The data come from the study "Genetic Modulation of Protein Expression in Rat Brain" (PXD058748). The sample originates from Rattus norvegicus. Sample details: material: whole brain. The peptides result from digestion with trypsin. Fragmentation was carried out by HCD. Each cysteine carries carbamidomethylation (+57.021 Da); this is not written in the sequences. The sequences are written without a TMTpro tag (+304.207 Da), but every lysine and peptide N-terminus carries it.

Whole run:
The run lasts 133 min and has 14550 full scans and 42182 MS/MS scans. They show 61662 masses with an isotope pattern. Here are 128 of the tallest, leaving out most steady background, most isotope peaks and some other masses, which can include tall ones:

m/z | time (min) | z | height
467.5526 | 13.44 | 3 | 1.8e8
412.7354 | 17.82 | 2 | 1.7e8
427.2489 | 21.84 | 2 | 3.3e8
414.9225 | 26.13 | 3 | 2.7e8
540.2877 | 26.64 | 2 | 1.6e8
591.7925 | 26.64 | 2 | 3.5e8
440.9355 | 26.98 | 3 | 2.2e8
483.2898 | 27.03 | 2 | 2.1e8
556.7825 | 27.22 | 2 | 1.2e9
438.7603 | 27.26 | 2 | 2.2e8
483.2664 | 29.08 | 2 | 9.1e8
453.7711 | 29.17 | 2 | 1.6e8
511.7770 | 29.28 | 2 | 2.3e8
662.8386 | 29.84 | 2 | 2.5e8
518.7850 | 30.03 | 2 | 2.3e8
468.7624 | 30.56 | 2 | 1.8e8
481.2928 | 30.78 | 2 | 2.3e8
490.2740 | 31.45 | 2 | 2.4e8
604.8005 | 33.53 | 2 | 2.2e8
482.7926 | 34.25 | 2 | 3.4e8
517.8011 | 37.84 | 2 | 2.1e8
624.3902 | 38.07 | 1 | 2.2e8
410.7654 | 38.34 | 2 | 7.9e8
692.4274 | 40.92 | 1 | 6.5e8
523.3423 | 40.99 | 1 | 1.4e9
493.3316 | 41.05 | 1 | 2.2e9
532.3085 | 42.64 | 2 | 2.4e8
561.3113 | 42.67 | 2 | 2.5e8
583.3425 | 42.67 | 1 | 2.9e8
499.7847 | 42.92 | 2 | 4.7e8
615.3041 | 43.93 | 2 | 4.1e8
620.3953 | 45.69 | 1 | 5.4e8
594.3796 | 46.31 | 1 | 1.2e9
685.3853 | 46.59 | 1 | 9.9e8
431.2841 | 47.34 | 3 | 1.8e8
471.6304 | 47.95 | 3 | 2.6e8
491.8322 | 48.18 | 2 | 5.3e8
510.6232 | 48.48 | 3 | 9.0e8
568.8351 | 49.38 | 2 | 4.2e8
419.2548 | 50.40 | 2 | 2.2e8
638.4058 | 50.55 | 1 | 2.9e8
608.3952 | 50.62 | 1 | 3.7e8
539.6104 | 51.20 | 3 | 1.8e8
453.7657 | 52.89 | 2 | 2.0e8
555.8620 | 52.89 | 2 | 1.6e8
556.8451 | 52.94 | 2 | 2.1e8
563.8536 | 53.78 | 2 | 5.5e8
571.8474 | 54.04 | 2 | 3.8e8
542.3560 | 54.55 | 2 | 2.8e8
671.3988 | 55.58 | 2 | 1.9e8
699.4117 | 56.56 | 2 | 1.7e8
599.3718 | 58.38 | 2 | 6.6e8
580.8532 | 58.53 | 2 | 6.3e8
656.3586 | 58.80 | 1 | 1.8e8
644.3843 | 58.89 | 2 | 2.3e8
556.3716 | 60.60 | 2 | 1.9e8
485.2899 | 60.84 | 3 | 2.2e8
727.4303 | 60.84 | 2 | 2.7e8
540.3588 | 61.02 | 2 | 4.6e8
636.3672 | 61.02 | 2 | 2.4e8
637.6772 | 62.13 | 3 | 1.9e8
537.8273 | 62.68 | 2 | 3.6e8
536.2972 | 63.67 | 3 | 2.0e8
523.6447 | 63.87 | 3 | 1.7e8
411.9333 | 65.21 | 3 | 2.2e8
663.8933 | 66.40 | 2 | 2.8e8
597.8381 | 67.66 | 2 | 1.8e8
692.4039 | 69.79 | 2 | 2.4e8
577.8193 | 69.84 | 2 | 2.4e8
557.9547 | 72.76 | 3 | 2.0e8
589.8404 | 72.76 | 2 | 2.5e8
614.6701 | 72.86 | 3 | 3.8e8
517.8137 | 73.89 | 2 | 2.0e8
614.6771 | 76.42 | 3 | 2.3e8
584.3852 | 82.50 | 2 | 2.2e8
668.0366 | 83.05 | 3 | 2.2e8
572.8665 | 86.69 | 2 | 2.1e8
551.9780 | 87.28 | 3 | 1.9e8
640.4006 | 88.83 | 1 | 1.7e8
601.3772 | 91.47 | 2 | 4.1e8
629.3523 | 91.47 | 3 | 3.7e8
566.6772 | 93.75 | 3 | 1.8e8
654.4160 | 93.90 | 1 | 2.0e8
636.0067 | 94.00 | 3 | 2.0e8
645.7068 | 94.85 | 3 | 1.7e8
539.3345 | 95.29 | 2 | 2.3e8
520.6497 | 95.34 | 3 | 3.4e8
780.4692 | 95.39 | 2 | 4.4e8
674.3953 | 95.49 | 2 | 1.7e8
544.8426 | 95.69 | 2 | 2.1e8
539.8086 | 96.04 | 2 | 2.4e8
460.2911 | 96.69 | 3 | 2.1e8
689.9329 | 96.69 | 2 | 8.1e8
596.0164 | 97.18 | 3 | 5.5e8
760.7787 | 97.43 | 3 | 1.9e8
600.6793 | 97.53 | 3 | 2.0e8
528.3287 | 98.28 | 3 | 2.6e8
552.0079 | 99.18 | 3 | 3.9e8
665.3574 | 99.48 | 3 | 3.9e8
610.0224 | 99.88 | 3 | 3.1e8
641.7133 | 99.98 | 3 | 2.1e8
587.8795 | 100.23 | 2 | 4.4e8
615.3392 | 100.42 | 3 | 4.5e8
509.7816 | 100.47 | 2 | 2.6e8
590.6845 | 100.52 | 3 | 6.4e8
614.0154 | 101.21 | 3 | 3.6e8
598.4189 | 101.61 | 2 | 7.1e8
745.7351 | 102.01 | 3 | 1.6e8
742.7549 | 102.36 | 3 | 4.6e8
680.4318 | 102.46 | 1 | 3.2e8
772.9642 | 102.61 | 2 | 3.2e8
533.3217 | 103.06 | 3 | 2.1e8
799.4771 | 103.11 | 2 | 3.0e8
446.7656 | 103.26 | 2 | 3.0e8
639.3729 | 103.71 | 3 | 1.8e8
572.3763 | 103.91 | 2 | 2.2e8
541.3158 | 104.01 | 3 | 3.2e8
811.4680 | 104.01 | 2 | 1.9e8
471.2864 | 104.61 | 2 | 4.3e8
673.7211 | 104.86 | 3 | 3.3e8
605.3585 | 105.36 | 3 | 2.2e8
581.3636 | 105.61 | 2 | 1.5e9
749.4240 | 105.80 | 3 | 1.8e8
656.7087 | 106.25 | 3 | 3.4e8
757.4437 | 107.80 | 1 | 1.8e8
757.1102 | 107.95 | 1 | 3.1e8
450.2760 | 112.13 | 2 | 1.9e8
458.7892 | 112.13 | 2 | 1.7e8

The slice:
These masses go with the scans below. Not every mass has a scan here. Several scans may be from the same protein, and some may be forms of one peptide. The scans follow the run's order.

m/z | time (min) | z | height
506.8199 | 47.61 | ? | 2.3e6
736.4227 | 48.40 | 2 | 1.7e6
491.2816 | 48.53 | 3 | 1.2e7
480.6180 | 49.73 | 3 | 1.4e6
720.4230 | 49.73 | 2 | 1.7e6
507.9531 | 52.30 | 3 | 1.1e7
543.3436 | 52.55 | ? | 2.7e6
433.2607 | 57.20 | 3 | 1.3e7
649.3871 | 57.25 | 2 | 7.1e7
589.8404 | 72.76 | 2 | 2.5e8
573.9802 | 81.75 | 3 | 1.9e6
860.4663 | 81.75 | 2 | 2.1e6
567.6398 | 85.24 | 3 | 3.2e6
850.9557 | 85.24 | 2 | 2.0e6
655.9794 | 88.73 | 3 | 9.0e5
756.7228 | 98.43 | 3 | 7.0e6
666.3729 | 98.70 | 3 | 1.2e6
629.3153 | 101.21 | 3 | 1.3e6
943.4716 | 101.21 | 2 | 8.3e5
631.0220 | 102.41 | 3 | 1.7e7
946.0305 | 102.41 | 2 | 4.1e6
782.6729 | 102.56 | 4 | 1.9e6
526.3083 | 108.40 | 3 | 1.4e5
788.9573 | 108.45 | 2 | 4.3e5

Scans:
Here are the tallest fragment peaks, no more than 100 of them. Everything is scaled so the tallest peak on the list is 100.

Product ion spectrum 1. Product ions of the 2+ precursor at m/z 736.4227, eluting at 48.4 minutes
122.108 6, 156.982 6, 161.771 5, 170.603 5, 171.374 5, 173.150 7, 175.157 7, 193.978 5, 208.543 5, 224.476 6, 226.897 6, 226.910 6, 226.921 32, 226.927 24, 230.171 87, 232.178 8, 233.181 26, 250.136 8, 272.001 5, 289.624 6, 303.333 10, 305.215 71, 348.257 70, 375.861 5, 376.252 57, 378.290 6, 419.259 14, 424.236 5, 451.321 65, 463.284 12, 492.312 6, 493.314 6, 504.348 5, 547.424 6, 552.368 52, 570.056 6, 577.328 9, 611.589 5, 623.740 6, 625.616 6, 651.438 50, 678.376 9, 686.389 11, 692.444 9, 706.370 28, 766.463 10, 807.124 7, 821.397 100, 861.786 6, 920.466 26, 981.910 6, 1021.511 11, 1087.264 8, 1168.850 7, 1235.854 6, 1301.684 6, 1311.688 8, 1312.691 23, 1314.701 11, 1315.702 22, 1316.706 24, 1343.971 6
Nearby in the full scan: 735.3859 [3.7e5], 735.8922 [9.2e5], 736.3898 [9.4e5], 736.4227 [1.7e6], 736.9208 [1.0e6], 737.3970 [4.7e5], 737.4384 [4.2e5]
Matched peaks:
451.321  y1 +K
552.368  y2 +T
651.438  y3 +V
766.463  y4 +D
376.252  b1 +A
463.284  b2 +S
577.328  b3 +N
706.370  b4 +E
821.397  b5 +D
920.466  b6 +V
1021.511  b7 +T
348.257  a1
678.376  a4
305.215  tag ion
Best hit: ASNEDVTK (high)

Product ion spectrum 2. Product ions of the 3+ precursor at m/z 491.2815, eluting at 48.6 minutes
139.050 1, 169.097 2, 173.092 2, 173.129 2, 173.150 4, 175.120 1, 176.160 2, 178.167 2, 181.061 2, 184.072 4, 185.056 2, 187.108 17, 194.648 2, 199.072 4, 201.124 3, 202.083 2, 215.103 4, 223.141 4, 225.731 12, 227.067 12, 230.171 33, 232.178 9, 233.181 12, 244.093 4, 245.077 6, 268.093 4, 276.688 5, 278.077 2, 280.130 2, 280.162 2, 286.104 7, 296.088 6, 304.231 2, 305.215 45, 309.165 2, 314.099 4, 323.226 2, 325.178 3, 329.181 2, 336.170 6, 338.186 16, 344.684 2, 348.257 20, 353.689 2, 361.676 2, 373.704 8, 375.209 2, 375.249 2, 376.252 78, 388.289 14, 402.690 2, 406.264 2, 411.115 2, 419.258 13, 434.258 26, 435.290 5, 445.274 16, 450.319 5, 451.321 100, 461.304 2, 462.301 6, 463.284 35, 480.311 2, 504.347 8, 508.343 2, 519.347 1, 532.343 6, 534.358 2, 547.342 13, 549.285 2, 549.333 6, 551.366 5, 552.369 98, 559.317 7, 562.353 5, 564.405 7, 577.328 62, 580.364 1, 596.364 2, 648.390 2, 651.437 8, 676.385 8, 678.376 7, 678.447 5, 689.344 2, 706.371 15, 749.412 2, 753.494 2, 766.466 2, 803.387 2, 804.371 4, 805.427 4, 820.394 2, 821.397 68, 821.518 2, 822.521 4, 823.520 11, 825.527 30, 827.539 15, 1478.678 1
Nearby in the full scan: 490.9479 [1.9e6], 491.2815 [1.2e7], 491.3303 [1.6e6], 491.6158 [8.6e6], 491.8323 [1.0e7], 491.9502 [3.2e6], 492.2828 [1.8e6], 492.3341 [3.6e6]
The same neutral mass as scan 1, at another charge and at about the same time. Recurring here: that scan's b2, b3, b4, b5, y1, y2, y3 and y4.
Matched peaks:
451.321  y1 +K
552.369  y2 +T
276.688  y2 2+
651.437  y3 +V
766.466  y4 +D
376.252  b1 +A
463.284  b2 +S
577.328  b3 +N
706.371  b4 +E
821.397  b5 +D
534.358  y2-H2O
445.274  b2-H2O
559.317  b3-H2O
689.344  b4-NH3
803.387  b5-H2O
804.371  b5-NH3
348.257  a1
435.290  a2
549.333  a3
678.376  a4
173.129  internal VT-CO
184.072  internal SN-H2O
187.108  internal DV-CO
201.124  internal VT
202.083  internal SN
215.103  internal DV
227.067  internal ED-H2O
244.093  internal NE
245.077  internal ED
305.215  tag ion
Best hit: ASNEDVTK (very high)

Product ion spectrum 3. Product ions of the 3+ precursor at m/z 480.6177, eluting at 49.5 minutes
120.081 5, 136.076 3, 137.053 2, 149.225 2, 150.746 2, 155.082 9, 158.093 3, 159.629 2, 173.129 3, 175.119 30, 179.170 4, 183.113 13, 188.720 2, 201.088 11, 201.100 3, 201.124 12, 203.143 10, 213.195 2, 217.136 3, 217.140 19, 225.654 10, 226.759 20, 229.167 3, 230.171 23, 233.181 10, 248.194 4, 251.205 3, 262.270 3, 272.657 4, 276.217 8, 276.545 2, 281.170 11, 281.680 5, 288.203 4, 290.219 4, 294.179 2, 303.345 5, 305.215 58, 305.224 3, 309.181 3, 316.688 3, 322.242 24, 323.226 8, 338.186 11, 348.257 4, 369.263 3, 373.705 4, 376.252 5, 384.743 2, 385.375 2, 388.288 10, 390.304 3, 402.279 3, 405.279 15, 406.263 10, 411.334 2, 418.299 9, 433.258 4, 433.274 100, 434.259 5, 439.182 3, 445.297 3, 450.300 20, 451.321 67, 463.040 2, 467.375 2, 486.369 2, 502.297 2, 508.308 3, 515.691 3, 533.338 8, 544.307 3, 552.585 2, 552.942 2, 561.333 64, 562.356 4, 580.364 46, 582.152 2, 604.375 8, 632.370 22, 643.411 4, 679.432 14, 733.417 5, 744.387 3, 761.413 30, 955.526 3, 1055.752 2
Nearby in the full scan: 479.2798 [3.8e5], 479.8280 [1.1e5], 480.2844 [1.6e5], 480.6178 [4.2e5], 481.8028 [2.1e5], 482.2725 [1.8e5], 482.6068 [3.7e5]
Matched peaks:
451.321  y1 +K
580.364  y2 +E
679.432  y3 +V
433.274  b1 +Q
561.333  b2 +Q
632.370  b3 +A
761.413  b4 +E
562.356  y2-H2O
281.680  y2-H2O 2+
544.307  b2-NH3
744.387  b4-NH3
405.279  a1
533.338  a2
604.375  a3
733.417  a4
201.088  internal AE
305.215  tag ion
Best hit: QQAEVEK (very high)

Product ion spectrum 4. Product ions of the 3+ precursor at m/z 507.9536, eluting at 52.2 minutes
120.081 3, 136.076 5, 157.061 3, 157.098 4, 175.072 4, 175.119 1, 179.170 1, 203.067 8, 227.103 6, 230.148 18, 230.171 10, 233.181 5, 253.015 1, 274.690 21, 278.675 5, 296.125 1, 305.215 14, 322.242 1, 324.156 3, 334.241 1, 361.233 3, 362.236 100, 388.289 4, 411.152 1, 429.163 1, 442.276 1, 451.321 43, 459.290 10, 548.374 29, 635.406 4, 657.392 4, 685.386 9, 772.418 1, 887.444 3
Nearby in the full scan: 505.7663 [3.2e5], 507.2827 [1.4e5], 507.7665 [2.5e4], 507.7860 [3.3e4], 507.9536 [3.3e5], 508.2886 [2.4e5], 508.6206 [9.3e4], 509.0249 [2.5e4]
Matched peaks:
451.321  y1 +K
548.374  y2 +P
274.690  y2 2+
635.406  y3 +S
362.236  b1 +G
459.290  b2 +P
685.386  b4 +PE
772.418  b5 +S
887.444  b6 +D
334.241  a1
657.392  a4
175.072  internal SD-CO
203.067  internal SD
227.103  internal PE
324.156  internal PPE
429.163  internal PESD
305.215  tag ion
Best hit: GPPESDSPK (very high)

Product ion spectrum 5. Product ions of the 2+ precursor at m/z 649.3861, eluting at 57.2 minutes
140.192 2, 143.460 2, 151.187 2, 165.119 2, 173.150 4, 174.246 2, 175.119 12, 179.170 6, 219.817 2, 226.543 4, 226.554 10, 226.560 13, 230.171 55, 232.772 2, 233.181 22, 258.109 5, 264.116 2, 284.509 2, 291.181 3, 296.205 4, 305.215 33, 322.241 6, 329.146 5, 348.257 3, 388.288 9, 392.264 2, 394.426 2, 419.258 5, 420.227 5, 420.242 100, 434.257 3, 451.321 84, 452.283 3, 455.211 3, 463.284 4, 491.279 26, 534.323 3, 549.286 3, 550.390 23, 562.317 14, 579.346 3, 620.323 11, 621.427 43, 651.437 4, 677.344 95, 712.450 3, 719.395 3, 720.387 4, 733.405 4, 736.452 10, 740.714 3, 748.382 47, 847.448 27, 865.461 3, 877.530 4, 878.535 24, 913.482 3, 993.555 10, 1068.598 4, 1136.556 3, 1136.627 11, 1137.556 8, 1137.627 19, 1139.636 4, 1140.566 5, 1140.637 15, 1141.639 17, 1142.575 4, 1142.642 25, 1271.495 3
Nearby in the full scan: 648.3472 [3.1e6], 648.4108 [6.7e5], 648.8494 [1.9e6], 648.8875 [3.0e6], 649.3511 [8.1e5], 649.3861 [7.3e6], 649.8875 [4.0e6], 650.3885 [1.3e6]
Matched peaks:
451.321  y1 +K
550.390  y2 +V
621.427  y3 +A
736.452  y4 +D
878.535  y6 +AA
420.242  b1 +D
491.279  b2 +A
562.317  b3 +A
677.344  b4 +D
748.382  b5 +A
847.448  b6 +V
463.284  a2
534.323  a3
720.387  a5
258.109  internal AAD
329.146  internal AADA
305.215  tag ion
Best hit: DAADAVK (high)

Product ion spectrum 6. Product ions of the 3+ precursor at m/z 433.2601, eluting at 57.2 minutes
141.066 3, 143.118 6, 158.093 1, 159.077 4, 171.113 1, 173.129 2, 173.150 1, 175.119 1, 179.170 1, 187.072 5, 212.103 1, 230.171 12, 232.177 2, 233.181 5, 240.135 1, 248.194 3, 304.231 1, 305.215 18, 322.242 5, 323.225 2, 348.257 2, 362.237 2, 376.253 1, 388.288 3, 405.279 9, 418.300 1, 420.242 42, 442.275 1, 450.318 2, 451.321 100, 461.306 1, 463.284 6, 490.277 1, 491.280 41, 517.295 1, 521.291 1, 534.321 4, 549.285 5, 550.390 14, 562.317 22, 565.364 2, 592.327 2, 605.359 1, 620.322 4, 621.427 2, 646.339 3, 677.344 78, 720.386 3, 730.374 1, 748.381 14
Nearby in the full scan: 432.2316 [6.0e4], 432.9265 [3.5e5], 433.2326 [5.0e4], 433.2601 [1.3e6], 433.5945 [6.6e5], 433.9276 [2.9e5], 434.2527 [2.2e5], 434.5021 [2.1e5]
The same neutral mass as scan 5, in a different charge state and at about the same time. The peaks in common include scan 5's b1, b2, b3, b4, b5, y1, y2 and y3.
Matched peaks:
451.321  y1 +K
550.390  y2 +V
621.427  y3 +A
420.242  b1 +D
491.280  b2 +A
562.317  b3 +A
677.344  b4 +D
748.381  b5 +A
730.374  b5-H2O
463.284  a2
534.321  a3
720.386  a5
143.118  internal AV-CO
159.077  internal AD-CO
171.113  internal AV
187.072  internal AD
305.215  tag ion
Best hit: DAADAVK (very high)

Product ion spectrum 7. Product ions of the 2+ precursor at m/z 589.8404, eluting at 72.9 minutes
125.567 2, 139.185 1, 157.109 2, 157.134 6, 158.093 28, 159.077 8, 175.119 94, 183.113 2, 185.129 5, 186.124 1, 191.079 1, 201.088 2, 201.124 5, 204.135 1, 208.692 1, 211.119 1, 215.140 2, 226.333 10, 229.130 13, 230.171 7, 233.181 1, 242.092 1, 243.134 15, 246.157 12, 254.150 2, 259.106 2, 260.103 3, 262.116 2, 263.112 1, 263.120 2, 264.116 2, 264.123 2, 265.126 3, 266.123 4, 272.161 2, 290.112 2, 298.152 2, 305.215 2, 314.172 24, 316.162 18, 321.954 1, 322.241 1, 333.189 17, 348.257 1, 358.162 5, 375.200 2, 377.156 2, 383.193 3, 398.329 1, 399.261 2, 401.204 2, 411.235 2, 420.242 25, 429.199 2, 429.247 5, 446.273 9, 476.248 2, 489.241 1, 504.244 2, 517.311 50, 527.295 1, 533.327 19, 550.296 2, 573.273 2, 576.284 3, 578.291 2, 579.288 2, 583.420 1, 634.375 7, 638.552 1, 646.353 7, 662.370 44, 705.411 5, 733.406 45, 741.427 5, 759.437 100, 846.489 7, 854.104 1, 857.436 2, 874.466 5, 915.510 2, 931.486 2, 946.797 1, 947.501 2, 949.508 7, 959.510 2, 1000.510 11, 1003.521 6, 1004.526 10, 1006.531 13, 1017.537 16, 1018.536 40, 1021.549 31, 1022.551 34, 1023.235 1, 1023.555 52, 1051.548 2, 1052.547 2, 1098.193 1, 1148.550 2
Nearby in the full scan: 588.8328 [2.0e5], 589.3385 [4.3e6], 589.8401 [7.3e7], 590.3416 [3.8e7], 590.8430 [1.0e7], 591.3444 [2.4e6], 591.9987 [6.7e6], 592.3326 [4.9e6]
Matched peaks:
175.119  y1 +R
246.157  y2 +A
333.189  y3 +S
446.273  y4 +I
517.311  y5 +A
646.353  y6 +E
759.437  y7 +L
420.242  b1 +D
533.327  b2 +L
662.370  b3 +E
733.406  b4 +A
846.489  b5 +I
157.109  y1-H2O
158.093  y1-NH3
229.130  y2-NH3
316.162  y3-NH3
429.247  y4-NH3
741.427  y7-H2O
915.510  b6-H2O
634.375  a3
705.411  a4
157.134  internal AI-CO
159.077  internal SA
183.113  internal IS-H2O
185.129  internal AI
201.088  internal EA
201.124  internal IS
215.140  internal LE-CO
243.134  internal LE
254.150  internal AIS-H2O
272.161  internal AIS
314.172  internal LEA
401.204  internal EAIS
305.215  tag ion
Best hit: DLEAISAR (very high)

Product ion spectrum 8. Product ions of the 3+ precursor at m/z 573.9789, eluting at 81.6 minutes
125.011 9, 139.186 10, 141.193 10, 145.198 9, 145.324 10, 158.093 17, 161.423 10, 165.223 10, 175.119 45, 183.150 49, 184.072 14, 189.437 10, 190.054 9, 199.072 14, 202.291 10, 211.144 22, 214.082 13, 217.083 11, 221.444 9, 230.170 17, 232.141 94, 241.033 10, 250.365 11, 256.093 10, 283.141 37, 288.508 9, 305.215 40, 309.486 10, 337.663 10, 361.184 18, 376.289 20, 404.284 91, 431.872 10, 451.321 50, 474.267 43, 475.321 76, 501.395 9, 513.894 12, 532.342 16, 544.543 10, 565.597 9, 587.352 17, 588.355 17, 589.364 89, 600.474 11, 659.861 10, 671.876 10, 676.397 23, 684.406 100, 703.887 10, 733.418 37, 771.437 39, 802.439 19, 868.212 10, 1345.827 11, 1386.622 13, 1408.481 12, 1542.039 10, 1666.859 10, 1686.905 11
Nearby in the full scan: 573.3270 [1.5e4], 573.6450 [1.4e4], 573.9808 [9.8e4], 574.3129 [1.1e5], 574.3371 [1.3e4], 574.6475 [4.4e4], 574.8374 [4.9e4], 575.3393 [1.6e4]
Matched peaks:
175.119  y1 +R
232.141  y2 +G
361.184  y3 +E
474.267  y4 +L
587.352  y5 +L
684.406  y6 +P
771.437  y7 +S
404.284  b1 +V
475.321  b2 +A
532.342  b3 +G
589.364  b4 +G
676.397  b5 +S
733.418  b6 +G
158.093  y1-NH3
802.439  b7-H2O
376.289  a1
183.150  internal PL-CO
199.072  internal SE-H2O
211.144  internal PL
217.083  internal SE
305.215  tag ion
Best hit: VAGGSGSESPLLEGR (very high)

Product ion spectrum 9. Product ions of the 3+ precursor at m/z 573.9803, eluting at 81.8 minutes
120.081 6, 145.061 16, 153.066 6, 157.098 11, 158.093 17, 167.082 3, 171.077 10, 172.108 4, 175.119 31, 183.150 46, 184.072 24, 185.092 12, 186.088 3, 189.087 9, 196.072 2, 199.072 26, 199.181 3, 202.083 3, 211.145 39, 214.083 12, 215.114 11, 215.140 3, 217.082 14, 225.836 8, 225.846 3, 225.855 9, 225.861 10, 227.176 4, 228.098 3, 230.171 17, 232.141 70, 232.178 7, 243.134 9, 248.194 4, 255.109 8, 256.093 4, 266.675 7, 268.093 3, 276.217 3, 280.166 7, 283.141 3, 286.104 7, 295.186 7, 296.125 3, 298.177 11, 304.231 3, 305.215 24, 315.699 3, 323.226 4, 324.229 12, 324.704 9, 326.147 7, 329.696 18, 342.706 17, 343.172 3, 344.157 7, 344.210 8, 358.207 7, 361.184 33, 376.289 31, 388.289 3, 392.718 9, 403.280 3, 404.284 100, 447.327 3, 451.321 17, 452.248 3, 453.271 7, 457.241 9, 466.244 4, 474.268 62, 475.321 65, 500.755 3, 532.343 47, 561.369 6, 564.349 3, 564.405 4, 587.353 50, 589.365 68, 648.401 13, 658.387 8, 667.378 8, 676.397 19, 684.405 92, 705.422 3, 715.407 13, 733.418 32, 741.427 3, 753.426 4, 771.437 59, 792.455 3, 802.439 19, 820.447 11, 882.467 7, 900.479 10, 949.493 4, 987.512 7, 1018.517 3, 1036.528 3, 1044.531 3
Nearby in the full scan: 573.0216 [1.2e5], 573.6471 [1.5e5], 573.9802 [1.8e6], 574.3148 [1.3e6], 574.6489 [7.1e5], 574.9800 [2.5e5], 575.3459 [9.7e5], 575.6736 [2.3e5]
The same precursor as scan 8 and at about the same time. Recurring here: scan 8's b6, y1, y2, y3, y4, y5, y6 and y7.
Matched peaks:
175.119  y1 +R
232.141  y2 +G
361.184  y3 +E
474.268  y4 +L
587.353  y5 +L
684.405  y6 +P
342.706  y6 2+
771.437  y7 +S
900.479  y8 +E
987.512  y9 +S
1044.531  y10 +G
404.284  b1 +V
475.321  b2 +A
532.343  b3 +G
589.365  b4 +G
676.397  b5 +S
733.418  b6 +G
820.447  b7 +S
949.493  b8 +E
1036.528  b9 +S
158.093  y1-NH3
215.114  y2-NH3
343.172  y3-H2O
344.157  y3-NH3
457.241  y4-NH3
667.378  y6-NH3
753.426  y7-H2O
882.467  y8-H2O
658.387  b5-H2O
715.407  b6-H2O
802.439  b7-H2O
1018.517  b9-H2O
376.289  a1
447.327  a2
561.369  a4
648.401  a5
705.422  a6
792.455  a7
145.061  internal GS
157.098  internal SP-CO
167.082  internal SP-H2O
183.150  internal PL-CO
184.072  internal GGS-H2O
185.092  internal SP
186.088  internal AGG
189.087  internal SE-CO
199.072  internal SE-H2O
199.181  internal LL-CO
202.083  internal GGS
211.145  internal PL
215.140  internal LE-CO
217.082  internal SE
227.176  internal LL
243.134  internal LE
280.166  internal SPL-H2O
298.177  internal SPL
324.229  internal PLL
453.271  internal PLLE
305.215  tag ion
Best hit: VAGGSGSESPLLEGR (very high)

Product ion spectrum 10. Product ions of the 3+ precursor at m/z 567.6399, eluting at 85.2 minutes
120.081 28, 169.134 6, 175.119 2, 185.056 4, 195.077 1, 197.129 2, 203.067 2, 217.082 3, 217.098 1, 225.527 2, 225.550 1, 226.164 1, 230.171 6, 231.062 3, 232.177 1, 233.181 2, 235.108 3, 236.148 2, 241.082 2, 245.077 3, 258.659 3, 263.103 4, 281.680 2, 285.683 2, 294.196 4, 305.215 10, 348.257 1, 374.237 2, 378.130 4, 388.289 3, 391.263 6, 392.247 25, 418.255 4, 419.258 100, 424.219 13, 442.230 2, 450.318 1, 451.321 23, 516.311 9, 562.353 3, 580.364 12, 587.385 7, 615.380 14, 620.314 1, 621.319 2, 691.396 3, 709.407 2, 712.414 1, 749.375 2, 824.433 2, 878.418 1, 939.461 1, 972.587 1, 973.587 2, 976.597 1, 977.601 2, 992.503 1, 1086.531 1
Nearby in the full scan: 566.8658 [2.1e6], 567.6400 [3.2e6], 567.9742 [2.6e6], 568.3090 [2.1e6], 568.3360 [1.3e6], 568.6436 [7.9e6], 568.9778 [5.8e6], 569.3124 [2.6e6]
Matched peaks:
451.321  y1 +K
226.164  y1 2+
580.364  y2 +E
709.407  y3 +E
824.433  y4 +D
939.461  y5 +D
1086.531  y6 +F
419.258  b1 +N
516.311  b2 +P
615.380  b3 +V
992.503  b6 +FDD
562.353  y2-H2O
281.680  y2-H2O 2+
691.396  y3-H2O
391.263  a1
587.385  a3
169.134  internal PV-CO
197.129  internal PV
203.067  internal DD-CO
217.082  internal DE-CO
231.062  internal DD
235.108  internal FD-CO
245.077  internal DE
263.103  internal FD
378.130  internal FDD
120.081  imm F
305.215  tag ion
Best hit: NPVFDDEEK (very high)

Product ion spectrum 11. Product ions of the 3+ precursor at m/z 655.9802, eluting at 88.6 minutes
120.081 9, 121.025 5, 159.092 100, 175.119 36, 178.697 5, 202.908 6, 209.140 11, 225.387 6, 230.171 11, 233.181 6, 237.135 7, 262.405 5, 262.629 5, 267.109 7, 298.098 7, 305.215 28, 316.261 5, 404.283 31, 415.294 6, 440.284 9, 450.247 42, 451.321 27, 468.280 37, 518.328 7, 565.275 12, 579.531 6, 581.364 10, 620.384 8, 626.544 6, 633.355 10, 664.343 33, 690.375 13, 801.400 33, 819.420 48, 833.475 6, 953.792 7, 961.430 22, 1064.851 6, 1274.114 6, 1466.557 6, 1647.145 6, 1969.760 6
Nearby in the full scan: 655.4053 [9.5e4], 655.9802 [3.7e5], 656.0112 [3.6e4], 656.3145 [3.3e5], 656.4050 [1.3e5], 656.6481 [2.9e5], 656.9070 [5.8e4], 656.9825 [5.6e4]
Matched peaks:
175.119  y1 +R
450.247  y3 +FQ
565.275  y4 +D
664.343  y5 +V
801.400  y6 +H
961.430  y7 +C
404.283  b1 +V
518.328  b2 +N
633.355  b3 +D
690.375  b4 +G
819.420  b5 +E
209.140  internal HV-CO
237.135  internal HV
298.098  internal CH
120.081  imm F
159.092  imm W
305.215  tag ion
Best hit: VNDGEWCHVDFQR (very high)

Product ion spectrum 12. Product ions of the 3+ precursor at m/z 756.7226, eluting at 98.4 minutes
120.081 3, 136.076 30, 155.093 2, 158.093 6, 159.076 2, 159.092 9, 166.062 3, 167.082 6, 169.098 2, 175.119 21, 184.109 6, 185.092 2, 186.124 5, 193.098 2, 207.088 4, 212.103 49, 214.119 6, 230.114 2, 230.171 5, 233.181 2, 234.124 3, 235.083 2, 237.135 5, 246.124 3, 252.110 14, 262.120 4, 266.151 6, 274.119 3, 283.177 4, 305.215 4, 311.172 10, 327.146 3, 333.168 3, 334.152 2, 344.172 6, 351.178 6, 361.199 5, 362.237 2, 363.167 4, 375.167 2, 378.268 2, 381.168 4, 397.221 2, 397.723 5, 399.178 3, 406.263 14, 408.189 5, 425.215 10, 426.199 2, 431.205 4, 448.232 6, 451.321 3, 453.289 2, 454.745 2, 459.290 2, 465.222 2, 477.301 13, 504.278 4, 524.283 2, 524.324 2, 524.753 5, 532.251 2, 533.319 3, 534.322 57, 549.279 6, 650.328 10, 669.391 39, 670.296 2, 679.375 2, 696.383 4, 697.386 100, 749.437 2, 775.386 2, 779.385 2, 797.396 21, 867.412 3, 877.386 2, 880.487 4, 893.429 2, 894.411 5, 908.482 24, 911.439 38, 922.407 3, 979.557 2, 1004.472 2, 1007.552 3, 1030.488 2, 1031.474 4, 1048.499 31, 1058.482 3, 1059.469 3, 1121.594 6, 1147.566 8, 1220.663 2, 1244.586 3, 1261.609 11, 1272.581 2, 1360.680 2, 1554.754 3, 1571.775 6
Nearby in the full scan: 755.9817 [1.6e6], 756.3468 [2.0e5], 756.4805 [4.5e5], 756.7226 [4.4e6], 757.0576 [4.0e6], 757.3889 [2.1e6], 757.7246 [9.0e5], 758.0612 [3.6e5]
Matched peaks:
175.119  y1 +R
361.199  y2 +W
448.232  y3 +S
549.279  y4 +T
650.328  y5 +T
797.396  y6 +F
911.439  y7 +N
1048.499  y8 +H
524.753  y8 2+
1147.566  y9 +V
1261.609  y10 +N
1360.680  y11 +V
1571.775  y13 +PN
406.263  b1 +T
477.301  b2 +A
534.322  b3 +G
697.386  b4 +Y
908.482  b6 +PN
1007.552  b7 +V
1121.594  b8 +N
1220.663  b9 +V
158.093  y1-NH3
344.172  y2-NH3
431.205  y3-NH3
532.251  y4-NH3
779.385  y6-H2O
893.429  y7-H2O
894.411  y7-NH3
1030.488  y8-H2O
1031.474  y8-NH3
1244.586  y10-NH3
1554.754  y13-NH3
459.290  b2-H2O
378.268  a1
669.391  a4
880.487  a6
979.557  a7
184.109  internal PN-CO
186.124  internal NV-CO
212.103  internal PN
214.119  internal NV
234.124  internal NF-CO
237.135  internal VH
246.124  internal SW-CO
252.110  internal HN
262.120  internal NF
274.119  internal SW
311.172  internal PNV
351.178  internal NVH
363.167  internal NFT
375.167  internal YPN
399.178  internal HNF
425.215  internal PNVN
465.222  internal NVHN
524.283  internal PNVNV
120.081  imm F
136.076  imm Y
159.092  imm W
305.215  tag ion
Best hit: TAGYPNVNVHNFTTSWR (very high)

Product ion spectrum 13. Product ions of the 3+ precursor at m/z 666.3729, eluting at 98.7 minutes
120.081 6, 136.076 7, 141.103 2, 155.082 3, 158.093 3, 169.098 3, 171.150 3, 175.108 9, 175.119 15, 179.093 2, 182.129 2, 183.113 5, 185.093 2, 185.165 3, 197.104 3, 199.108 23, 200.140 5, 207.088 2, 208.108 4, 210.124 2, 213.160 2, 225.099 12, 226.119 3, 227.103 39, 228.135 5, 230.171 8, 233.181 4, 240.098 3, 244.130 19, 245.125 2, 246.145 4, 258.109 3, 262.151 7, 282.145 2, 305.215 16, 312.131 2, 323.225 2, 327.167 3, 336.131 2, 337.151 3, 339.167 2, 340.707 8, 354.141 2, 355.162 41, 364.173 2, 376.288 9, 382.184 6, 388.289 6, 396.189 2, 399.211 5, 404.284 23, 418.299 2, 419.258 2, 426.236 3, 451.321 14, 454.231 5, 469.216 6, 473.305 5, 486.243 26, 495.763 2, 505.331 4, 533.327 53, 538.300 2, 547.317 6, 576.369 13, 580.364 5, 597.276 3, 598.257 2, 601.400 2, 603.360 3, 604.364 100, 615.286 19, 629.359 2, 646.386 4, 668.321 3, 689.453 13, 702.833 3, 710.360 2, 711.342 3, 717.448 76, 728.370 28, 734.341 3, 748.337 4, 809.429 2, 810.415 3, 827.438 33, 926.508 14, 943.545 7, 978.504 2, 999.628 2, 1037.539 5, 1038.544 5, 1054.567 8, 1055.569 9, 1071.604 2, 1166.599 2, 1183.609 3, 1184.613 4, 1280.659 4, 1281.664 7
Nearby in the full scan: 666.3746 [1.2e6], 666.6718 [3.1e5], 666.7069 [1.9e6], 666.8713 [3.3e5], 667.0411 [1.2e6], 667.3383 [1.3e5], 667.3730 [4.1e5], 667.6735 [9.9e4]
Matched peaks:
175.119  y1 +R
262.151  y2 +S
399.211  y3 +H
486.243  y4 +S
615.286  y5 +E
728.370  y6 +L
827.438  y7 +V
926.508  y8 +V
1054.567  y9 +Q
1183.609  y10 +E
1280.659  y11 +P
404.284  b1 +V
533.327  b2 +E
604.364  b3 +A
717.448  b4 +L
943.545  b6 +PE
1071.604  b7 +Q
158.093  y1-NH3
245.125  y2-NH3
382.184  y3-NH3
469.216  y4-NH3
597.276  y5-H2O
598.257  y5-NH3
710.360  y6-H2O
711.342  y6-NH3
809.429  y7-H2O
810.415  y7-NH3
1037.539  y9-NH3
376.288  a1
505.331  a2
576.369  a3
689.453  a4
185.165  internal VL-CO
197.104  internal SH-CO
199.108  internal PE-CO
200.140  internal QV-CO
207.088  internal SH-H2O
213.160  internal VL
225.099  internal SH
227.103  internal PE
228.135  internal QV
240.098  internal EQ-H2O
258.109  internal EQ
312.131  internal SHS
336.131  internal ESH-H2O
337.151  internal PEQ-H2O
354.141  internal ESH
355.162  internal PEQ
454.231  internal PEQV
305.215  tag ion
1038.544  y9-NH3 iso1
1055.569  y9 iso1
1184.613  y10 iso1
Best hit: VEALPEQVVLESHSR (very high)

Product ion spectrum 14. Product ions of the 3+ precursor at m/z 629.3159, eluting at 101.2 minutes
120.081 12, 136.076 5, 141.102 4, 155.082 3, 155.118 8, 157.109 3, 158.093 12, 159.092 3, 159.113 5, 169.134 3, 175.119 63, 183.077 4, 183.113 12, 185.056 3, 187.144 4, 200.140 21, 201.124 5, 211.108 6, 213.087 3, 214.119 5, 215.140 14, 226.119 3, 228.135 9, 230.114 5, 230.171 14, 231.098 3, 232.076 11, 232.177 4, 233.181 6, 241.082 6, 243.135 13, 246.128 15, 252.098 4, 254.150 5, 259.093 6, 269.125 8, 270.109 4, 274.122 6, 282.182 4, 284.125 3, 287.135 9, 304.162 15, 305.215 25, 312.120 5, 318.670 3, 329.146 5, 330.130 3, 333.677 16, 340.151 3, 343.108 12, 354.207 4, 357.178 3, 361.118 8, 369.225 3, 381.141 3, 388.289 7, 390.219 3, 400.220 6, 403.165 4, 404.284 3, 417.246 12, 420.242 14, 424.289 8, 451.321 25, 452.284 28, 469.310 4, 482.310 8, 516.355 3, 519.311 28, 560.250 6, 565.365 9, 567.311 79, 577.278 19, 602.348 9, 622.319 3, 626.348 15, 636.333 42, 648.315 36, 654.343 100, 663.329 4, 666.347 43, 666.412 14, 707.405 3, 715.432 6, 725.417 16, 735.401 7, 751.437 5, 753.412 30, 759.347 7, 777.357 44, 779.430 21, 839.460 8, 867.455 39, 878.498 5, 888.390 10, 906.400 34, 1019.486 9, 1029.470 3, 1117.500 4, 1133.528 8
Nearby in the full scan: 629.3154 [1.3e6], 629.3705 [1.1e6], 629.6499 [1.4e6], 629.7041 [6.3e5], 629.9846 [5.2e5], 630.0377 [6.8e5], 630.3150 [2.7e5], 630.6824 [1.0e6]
Matched peaks:
175.119  y1 +R
304.162  y2 +E
417.246  y3 +L
577.278  y4 +C
648.315  y5 +A
777.357  y6 +E
906.400  y7 +E
1019.486  y8 +L
1133.528  y9 +N
452.284  b1 +F
567.311  b2 +D
654.343  b3 +S
753.412  b4 +V
867.455  b5 +N
157.109  y1-H2O
158.093  y1-NH3
287.135  y2-NH3
400.220  y3-NH3
560.250  y4-NH3
759.347  y6-H2O
888.390  y7-H2O
636.333  b3-H2O
735.401  b4-H2O
424.289  a1
626.348  a3
725.417  a4
839.460  a5
200.140  internal NL-CO
214.119  internal VN
215.140  internal LE-CO
228.135  internal NL
231.098  internal EE-CO
232.076  internal AC
241.082  internal EE-H2O
243.135  internal LE
246.128  internal CL-CO
259.093  internal EE
274.122  internal CL
312.120  internal EEA-H2O
330.130  internal EEA
343.108  internal EAC-H2O
357.178  internal NLE
361.118  internal EAC
403.165  internal CLE
120.081  imm F
305.215  tag ion
Best hit: FDSVNLEEACLER (very high)

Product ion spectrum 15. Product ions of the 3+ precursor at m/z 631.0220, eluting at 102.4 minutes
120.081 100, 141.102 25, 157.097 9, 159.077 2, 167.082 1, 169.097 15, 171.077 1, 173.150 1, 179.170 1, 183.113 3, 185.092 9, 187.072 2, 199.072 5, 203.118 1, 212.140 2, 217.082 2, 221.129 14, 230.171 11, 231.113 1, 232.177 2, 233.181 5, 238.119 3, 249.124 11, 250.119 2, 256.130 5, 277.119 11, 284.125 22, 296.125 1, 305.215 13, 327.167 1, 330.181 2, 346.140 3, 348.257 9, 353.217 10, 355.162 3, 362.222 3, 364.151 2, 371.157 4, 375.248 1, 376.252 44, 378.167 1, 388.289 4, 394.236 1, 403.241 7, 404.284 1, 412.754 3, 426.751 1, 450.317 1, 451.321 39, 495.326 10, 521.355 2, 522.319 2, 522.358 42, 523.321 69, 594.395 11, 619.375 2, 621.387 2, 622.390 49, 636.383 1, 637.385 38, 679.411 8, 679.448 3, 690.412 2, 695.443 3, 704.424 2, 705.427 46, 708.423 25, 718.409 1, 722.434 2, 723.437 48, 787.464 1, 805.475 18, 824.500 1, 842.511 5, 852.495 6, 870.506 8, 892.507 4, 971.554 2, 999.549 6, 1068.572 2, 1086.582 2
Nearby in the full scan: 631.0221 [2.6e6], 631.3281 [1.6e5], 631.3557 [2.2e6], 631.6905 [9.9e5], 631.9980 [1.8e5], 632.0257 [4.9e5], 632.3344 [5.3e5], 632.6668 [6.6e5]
Matched peaks:
451.321  y1 +K
522.358  y2 +A
637.385  y3 +D
708.423  y4 +A
999.549  y6 +YQ
1086.582  y7 +S
805.475  b5
403.241  b5 2+
892.507  b6 +S
619.375  y3-H2O
690.412  y4-H2O
1068.572  y7-H2O
787.464  b5-H2O
394.236  b5-H2O 2+
305.215  tag ion
Best hit: RSVSASYQADAK (very high)

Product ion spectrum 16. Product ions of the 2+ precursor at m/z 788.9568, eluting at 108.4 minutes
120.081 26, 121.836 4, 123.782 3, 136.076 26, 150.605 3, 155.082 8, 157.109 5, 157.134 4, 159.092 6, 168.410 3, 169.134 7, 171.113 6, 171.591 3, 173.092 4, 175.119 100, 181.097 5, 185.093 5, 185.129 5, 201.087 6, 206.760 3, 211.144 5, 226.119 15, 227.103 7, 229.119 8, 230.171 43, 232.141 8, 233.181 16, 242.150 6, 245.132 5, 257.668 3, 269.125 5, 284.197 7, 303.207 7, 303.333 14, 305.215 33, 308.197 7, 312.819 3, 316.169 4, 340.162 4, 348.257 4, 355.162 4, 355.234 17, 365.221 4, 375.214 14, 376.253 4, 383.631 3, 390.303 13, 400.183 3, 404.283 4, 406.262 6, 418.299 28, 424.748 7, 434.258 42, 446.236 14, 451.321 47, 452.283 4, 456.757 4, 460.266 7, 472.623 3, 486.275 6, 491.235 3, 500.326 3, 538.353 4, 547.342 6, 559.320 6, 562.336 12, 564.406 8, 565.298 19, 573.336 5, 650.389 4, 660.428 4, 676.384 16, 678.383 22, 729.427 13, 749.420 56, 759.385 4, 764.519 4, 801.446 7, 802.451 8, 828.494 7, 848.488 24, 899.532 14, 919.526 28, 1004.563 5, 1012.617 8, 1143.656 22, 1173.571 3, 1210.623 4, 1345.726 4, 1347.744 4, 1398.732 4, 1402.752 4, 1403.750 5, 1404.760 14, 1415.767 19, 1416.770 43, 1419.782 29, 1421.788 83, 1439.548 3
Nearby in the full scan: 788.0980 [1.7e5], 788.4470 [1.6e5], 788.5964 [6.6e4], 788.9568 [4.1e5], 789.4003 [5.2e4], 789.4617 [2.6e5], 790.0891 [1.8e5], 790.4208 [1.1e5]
Matched peaks:
175.119  y1 +R
446.236  y4 +AAE
559.320  y5 +L
729.427  y7 +AV
828.494  y8 +V
899.532  y9 +A
1012.617  y10 +L
1143.656  y11 +M
434.258  b1 +E
565.298  b2 +M
678.383  b3 +L
749.420  b4 +A
848.488  b5 +V
919.526  b6 +A
157.109  y1-H2O
406.262  a1
650.389  a3
242.150  internal AVA
284.197  internal LAV
316.169  internal MLA
355.234  internal LAVA
305.215  tag ion
Best hit: EMLAVAVLAAER (very high)

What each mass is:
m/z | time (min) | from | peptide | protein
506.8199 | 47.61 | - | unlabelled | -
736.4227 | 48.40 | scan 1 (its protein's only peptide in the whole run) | ASNEDVTK | Psip1 (rests on one peptide)
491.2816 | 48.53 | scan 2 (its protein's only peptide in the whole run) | ASNEDVTK | Psip1 (rests on one peptide)
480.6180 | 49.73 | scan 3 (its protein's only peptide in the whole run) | QQAEVEK | Clpx (rests on one peptide)
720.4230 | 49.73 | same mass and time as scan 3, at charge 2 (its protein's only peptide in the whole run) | QQAEVEK | Clpx (rests on one peptide)
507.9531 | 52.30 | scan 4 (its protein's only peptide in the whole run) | GPPESDSPK | Ank1 (rests on one peptide)
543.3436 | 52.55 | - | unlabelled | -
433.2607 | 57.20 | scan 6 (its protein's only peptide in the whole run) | DAADAVK | Camk4 (rests on one peptide)
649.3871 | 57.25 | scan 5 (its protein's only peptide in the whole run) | DAADAVK | Camk4 (rests on one peptide)
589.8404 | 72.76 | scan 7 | DLEAISAR | Sptbn2
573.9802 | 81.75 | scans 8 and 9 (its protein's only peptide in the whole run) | VAGGSGSESPLLEGR | Ptdss2 (rests on one peptide)
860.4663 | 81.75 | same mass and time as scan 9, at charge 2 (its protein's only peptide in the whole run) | VAGGSGSESPLLEGR | Ptdss2 (rests on one peptide)
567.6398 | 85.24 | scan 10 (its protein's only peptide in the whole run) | NPVFDDEEK | Gga3 (rests on one peptide)
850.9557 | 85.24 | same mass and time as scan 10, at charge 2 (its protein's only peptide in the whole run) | NPVFDDEEK | Gga3 (rests on one peptide)
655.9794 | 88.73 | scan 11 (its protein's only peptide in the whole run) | VNDGEWCHVDFQR | Nrxn2 (rests on one peptide)
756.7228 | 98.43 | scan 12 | TAGYPNVNVHNFTTSWR | Sptbn2
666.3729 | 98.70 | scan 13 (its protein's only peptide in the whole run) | VEALPEQVVLESHSR | Nacc1 (rests on one peptide)
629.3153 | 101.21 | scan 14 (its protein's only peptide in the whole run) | FDSVNLEEACLER | Adcy9 (rests on one peptide)
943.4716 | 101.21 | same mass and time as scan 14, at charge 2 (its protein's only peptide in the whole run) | FDSVNLEEACLER | Adcy9 (rests on one peptide)
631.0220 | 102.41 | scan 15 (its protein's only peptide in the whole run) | RSVSASYQADAK | Lbr (rests on one peptide)
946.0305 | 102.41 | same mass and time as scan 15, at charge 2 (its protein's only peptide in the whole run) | RSVSASYQADAK | Lbr (rests on one peptide)
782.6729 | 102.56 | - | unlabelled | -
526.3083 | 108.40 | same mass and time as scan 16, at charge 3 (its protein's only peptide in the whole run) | EMLAVAVLAAER | Bpnt2 (rests on one peptide)
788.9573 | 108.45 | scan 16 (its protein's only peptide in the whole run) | EMLAVAVLAAER | Bpnt2 (rests on one peptide)

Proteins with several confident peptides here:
- Scans 7 and 12: 2 peptides of Spectrin beta chain, non-erythrocytic 2 (Sptbn2, Q9QWN8). These scans cover residues 190-206 and 1007-1014 of its 2388 residues.